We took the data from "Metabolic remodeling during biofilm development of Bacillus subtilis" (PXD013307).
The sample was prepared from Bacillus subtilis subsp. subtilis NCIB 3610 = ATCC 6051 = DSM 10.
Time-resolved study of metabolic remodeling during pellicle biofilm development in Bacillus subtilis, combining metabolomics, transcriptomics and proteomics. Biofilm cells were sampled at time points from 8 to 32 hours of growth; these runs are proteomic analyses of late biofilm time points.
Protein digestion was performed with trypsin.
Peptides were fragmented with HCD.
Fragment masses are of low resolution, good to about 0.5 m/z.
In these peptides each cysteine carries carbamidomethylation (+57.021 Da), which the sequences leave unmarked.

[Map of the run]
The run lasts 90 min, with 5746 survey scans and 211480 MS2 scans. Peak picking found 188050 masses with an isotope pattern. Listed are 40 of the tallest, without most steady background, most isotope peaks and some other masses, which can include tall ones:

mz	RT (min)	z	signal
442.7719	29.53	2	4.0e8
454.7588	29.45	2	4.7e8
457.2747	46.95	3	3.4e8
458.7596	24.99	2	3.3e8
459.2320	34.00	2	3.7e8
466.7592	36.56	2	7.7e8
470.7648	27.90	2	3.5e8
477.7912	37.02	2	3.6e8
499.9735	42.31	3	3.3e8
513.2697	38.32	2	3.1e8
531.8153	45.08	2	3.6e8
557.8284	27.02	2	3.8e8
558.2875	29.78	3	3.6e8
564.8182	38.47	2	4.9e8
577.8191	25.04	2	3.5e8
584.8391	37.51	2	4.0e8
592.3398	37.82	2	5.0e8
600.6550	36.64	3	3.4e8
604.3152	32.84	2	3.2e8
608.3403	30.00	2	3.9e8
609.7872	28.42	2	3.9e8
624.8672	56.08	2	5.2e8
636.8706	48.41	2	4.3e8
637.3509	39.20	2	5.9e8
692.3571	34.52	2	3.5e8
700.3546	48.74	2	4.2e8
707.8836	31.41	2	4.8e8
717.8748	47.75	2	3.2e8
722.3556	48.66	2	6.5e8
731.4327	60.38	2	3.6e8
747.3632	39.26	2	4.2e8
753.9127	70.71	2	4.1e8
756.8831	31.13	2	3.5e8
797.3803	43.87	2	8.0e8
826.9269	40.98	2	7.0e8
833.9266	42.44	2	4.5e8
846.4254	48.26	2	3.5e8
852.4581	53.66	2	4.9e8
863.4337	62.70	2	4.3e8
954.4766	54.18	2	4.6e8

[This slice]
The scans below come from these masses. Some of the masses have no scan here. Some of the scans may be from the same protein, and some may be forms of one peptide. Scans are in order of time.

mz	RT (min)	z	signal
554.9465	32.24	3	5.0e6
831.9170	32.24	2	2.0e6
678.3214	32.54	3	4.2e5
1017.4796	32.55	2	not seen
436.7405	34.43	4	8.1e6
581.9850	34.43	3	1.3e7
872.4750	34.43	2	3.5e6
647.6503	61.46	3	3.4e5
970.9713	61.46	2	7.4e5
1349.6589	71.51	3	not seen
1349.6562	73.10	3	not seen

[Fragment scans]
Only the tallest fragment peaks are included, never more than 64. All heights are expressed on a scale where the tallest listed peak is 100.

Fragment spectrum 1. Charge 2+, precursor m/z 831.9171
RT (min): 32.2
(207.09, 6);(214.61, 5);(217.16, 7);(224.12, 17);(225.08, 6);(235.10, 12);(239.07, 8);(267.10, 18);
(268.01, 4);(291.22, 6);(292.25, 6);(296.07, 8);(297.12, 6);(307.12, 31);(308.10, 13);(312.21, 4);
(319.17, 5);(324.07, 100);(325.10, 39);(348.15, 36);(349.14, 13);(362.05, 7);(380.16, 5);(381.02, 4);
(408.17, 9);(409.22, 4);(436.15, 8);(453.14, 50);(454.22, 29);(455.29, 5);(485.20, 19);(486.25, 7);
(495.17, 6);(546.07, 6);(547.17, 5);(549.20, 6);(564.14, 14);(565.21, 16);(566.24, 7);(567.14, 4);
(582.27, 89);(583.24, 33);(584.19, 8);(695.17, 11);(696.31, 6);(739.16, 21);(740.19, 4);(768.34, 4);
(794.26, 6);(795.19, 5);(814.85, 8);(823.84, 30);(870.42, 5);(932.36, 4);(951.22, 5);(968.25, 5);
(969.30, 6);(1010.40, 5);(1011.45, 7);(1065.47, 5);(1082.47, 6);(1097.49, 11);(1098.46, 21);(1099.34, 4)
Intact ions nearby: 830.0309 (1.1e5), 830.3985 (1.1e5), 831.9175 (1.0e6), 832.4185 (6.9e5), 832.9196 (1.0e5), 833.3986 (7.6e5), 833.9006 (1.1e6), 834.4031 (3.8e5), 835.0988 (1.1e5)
Peak identities:
291.22	y3+ +GSK
348.15	y4+ +G
485.20	y5+ +H
582.27	y6+ +P
1010.40	y10+
1097.49	y11+ +S
739.16	y14++ +HEL
324.07	b2+ +WH
453.14	b3+ +E
566.24	b4+ +L
217.16	y2-NH3+
565.21	y6-NH3+
436.15	b3-NH3+
296.07	a2+
823.84	parent-NH3++
486.25	y5+ 13C
583.24	y6+ 13C
Matches:
* WHELSTDVLPHGGSK - 99%

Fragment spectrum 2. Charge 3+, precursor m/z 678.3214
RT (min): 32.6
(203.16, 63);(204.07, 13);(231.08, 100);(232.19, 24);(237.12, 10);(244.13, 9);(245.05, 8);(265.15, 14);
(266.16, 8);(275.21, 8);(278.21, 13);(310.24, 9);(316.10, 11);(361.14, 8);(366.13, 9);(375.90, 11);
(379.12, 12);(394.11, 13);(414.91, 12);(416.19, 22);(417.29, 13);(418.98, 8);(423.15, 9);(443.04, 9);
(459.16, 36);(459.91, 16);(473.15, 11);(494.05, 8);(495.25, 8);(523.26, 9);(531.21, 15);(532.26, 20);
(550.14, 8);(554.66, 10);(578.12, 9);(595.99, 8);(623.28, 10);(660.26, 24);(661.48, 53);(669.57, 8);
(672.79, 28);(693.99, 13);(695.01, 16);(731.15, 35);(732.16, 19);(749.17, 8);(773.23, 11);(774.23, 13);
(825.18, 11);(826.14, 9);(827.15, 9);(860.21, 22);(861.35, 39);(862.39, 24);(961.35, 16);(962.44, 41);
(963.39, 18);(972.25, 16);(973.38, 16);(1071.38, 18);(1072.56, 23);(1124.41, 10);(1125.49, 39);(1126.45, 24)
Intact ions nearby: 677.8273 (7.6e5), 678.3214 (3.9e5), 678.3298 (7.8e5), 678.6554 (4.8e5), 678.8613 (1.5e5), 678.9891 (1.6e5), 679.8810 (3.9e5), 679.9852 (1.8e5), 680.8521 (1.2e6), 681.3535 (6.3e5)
Peak identities:
278.21	y2+ +MK
379.12	y3+ +T
494.05	y4+ +D
623.28	y5+ +E
825.18	y7+ +MA
972.25	y8+ +F
1071.38	y9+ +V
860.21	y15++
962.44	b9+
531.21	b10++ +V
361.14	y3-H2O+
749.17	b7-NH3+
661.48	b12-H2O++
963.39	b9+ 13C
Matches:
* QADEGKHPVVFMAEDTMK - 99%

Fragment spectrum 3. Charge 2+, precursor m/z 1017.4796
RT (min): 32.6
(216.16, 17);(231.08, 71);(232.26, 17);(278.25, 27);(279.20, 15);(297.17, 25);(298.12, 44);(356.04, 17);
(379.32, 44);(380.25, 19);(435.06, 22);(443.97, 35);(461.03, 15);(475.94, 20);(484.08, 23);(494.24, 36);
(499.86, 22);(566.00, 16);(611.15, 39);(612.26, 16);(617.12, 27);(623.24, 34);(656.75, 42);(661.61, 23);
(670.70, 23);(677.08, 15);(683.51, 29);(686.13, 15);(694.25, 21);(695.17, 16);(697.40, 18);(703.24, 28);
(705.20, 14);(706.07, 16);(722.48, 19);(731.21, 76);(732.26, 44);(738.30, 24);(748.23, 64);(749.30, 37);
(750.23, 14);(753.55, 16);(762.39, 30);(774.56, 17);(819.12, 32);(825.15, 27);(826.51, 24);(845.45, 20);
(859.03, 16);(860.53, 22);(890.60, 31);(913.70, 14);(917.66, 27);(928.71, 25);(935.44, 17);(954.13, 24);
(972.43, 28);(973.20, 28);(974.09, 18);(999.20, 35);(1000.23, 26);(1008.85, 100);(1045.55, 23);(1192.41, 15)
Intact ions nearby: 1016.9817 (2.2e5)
Peak identities:
278.25	y2+ +MK
379.32	y3+ +T
494.24	y4+ +D
623.24	y5+ +E
694.25	y6+ +A
825.15	y7+ +M
972.43	y8+ +F
917.66	y16++
443.97	b4+
297.17	b3-H2O+
298.12	b3-NH3+
484.08	b5-NH3+
611.15	b6-H2O+
748.23	b7-H2O+
845.45	b8-H2O+
738.30	a7+
1008.85	parent-NH3++
749.30	b7-H2O+ 13C
Matches:
* QADEGKHPVVFMAEDTMK selected as M+1 - 99%

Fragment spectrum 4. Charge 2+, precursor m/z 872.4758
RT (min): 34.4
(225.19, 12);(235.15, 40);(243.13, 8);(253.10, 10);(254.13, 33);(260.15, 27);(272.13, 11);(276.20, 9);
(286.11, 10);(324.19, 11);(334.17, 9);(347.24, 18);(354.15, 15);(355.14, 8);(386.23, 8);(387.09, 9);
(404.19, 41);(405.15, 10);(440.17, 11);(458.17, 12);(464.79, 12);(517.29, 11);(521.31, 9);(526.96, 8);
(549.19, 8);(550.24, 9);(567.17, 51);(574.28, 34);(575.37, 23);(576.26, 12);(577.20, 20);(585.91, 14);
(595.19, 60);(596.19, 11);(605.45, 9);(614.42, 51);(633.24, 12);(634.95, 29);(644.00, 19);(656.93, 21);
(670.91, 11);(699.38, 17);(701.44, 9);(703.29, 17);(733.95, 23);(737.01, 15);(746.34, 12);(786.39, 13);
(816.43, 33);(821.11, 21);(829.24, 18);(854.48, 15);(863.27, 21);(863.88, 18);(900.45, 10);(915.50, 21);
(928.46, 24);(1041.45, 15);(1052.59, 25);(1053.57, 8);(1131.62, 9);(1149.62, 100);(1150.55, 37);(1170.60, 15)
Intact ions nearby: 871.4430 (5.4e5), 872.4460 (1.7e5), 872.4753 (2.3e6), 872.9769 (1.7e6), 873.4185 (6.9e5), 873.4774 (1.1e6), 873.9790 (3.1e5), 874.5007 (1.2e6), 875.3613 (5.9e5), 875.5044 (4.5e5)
Peak identities:
260.15	y2+ +LK
347.24	y3+ +S
404.19	y4+ +G
517.29	y5+ +I
574.28	y6+ +G
703.29	y7+ +E
816.43	y8+ +L
915.50	y9+ +V
1052.59	y10+ +H
526.96	y10++
1149.62	y11+ +P
644.00	y12++ +H
701.44	y13++ +D
737.01	y14++ +A
786.39	y15++ +V
272.13	b3+ +ATV
458.17	b5+ +AD
595.19	b6+ +H
829.24	b8+ +PH
928.46	b9+ +V
1041.45	b10+ +L
1170.60	b11+ +E
585.91	b11++
614.42	b12++ +G
243.13	y2-NH3+
386.23	y4-H2O+
1131.62	y11-H2O+
254.13	b3-H2O+
440.17	b5-H2O+
577.20	b6-H2O+
567.17	a6+
900.45	a9+
863.27	parent-H2O++
405.15	y4+ 13C
596.19	b6+ 13C
1053.57	y10+ 13C
1150.55	y11+ 13C
Matches:
* ATVADHPHVLEGIGSLK - 99%

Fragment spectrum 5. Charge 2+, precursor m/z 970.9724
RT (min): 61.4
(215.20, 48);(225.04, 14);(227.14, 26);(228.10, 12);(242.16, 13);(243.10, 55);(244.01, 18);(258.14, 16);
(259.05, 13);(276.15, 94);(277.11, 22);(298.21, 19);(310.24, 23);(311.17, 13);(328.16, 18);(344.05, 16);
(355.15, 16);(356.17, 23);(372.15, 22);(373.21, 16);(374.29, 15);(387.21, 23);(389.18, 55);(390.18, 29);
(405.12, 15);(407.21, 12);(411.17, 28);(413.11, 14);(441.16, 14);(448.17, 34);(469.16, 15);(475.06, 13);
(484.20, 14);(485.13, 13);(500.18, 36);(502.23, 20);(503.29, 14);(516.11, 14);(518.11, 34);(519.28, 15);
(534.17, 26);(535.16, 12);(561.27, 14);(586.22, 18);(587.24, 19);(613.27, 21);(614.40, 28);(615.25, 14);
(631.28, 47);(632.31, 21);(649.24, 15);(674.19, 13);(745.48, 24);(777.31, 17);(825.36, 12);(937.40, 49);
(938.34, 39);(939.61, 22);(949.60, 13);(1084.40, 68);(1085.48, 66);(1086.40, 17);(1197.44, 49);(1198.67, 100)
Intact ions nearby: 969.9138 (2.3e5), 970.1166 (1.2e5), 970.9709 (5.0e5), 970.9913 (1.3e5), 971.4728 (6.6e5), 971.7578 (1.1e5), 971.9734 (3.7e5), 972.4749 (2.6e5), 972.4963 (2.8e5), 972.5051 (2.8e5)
Peak identities:
276.15	y2+ +EK
405.12	y3+ +E
534.17	y4+ +E
649.24	y5+ +D
777.31	y6+ +Q
937.40	y7+ +C
469.16	y7++
1084.40	y8+ +F
1197.44	y9+ +L
243.10	b2+ +EI
390.18	b3+ +F
518.11	b4+ +Q
631.28	b5+ +L
258.14	y2-H2O+
225.04	b2-H2O+
372.15	b3-H2O+
500.18	b4-H2O+
613.27	b5-H2O+
215.20	a2+
519.28	b4+ 13C
535.16	y4+ 13C
632.31	b5+ 13C
Matches:
* EIFQLLLFCQDEEEK - 99%

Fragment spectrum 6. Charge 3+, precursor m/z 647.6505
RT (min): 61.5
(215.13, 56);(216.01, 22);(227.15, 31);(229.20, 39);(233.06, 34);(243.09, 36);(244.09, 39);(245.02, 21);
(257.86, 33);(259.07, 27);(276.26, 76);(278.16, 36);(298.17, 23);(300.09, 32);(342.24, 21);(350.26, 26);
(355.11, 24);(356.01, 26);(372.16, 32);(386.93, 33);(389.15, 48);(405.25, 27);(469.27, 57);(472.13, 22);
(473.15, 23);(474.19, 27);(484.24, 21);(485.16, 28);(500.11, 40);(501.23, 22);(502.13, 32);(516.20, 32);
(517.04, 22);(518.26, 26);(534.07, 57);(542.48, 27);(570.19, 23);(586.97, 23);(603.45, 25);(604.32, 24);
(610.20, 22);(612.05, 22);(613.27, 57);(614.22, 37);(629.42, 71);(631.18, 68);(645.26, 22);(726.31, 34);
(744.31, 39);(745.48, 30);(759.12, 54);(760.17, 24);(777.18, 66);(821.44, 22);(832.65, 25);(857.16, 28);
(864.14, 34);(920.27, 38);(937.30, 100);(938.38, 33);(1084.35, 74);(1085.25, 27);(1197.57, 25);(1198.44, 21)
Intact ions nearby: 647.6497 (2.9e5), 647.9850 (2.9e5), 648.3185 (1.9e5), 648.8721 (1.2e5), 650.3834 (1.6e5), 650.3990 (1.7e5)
Same neutral mass as scan 5, in a different charge state and at about the same time. Recurring here: that scan's y2+, y3+, y4+, y6+, y7+, y7++, y8+ and y9+.
Peak identities:
276.26	y2+ +EK
405.25	y3+ +E
534.07	y4+ +E
777.18	y6+ +QD
937.30	y7+ +C
469.27	y7++
1084.35	y8+ +F
542.48	y8++
1197.57	y9+ +L
243.09	b2+ +EI
518.26	b4+ +FQ
631.18	b5+ +L
744.31	b6+ +L
372.16	b3-H2O+
613.27	b5-H2O+
726.31	b6-H2O+
215.13	a2+
938.38	y7+ 13C
1085.25	y8+ 13C
1198.44	y9+ 13C
Matches:
* EIFQLLLFCQDEEEK - 99%

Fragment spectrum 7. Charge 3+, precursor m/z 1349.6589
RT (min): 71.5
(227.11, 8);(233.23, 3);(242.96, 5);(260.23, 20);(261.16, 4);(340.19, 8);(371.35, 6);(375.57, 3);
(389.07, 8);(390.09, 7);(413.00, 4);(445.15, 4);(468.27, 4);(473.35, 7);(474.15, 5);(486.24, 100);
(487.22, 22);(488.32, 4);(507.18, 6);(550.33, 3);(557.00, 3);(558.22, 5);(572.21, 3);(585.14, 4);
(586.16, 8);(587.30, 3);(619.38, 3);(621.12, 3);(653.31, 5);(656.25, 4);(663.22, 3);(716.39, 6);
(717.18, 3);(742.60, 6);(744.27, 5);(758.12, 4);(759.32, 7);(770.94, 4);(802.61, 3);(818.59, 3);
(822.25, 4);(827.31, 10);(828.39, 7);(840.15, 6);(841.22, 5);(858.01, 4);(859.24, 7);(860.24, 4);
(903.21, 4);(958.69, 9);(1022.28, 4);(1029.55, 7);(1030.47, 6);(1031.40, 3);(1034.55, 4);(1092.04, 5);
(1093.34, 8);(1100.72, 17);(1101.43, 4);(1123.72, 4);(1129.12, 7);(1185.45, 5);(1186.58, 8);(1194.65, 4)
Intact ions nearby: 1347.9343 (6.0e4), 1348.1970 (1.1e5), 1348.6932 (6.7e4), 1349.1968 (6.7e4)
Peak identities:
260.23	y2+ +LK
389.07	y3+ +E
486.24	y4+ +P
585.14	y5+ +V
656.25	y6+ +A
827.31	y8+ +GN
958.69	y9+ +M
1029.55	y10+ +A
1185.45	y12+ +GV
586.16	b5+
859.24	b8+ +GDT
1022.28	b9+ +Y
1093.34	b10+ +A
1100.72	b20++
487.22	y4+ 13C
587.30	b5+ 13C
860.24	b8+ 13C
1030.47	y10+ 13C
Matches:
* LPFDIGDTYAFGDGLNDLQM(ox)IEYVGTGVAMGNAVPELK - 90%

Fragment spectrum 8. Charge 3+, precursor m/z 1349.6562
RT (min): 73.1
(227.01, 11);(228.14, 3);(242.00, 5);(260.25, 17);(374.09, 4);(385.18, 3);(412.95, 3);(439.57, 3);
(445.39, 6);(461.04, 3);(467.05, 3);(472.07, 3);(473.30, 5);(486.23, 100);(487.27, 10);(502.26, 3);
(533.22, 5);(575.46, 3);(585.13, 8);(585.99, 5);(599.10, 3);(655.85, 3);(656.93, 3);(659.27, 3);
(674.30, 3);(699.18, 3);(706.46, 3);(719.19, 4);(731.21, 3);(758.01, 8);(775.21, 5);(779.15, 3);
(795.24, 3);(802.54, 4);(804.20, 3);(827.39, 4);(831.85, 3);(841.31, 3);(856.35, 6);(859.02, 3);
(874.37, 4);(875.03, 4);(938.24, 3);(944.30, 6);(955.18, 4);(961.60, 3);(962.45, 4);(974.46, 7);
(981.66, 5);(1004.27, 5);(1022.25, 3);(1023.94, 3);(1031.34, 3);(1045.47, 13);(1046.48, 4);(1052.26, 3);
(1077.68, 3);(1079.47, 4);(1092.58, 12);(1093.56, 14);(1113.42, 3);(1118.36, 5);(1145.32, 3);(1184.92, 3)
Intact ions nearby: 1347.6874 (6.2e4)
Same precursor as scan 7, but 2 min later. A modification may sit on another residue here, which would move the fragments between the two sites. Recurring here: scan 7's b10+, y2+, y4+ and y8+.
Peak identities:
260.25	y2+ +LK
486.23	y4+ +PE
827.39	y8+
974.46	y9+ +M(ox)
1045.47	y10+ +A
473.30	b4+
1093.56	b10+
1092.58	b20++
841.31	b8-H2O+
487.27	y4+ 13C
1046.48	y10+ 13C
Matches:
* LPFDIGDTYAFGDGLNDLQMIEYVGTGVAM(ox)GNAVPELK - 90%

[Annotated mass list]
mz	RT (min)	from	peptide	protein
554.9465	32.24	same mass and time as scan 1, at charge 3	WHELSTDVLPHGGSK	ykrA
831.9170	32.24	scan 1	WHELSTDVLPHGGSK	ykrA
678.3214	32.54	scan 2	QADEGKHPVVFMAEDTMK	ykrA
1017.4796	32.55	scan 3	QADEGKHPVVFMAEDTMK selected as M+1	ykrA
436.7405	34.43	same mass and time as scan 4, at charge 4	ATVADHPHVLEGIGSLK	ykrA
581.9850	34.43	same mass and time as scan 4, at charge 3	ATVADHPHVLEGIGSLK	ykrA
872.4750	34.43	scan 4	ATVADHPHVLEGIGSLK	ykrA
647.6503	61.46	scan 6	EIFQLLLFCQDEEEK	ykrA
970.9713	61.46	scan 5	EIFQLLLFCQDEEEK	ykrA
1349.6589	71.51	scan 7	LPFDIGDTYAFGDGLNDLQM(ox)IEYVGTGVAMGNAVPELK	ykrA
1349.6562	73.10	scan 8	LPFDIGDTYAFGDGLNDLQMIEYVGTGVAM(ox)GNAVPELK	ykrA

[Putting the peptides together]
- Scans 1, 2, 3, 4, 5, 6, 7 and 8: 5 peptides of Putative phosphatase YkrA (ykrA, Q45494). These scans cover residues 93-127, 142-156, 169-183 and 194-231 of its 257 residues.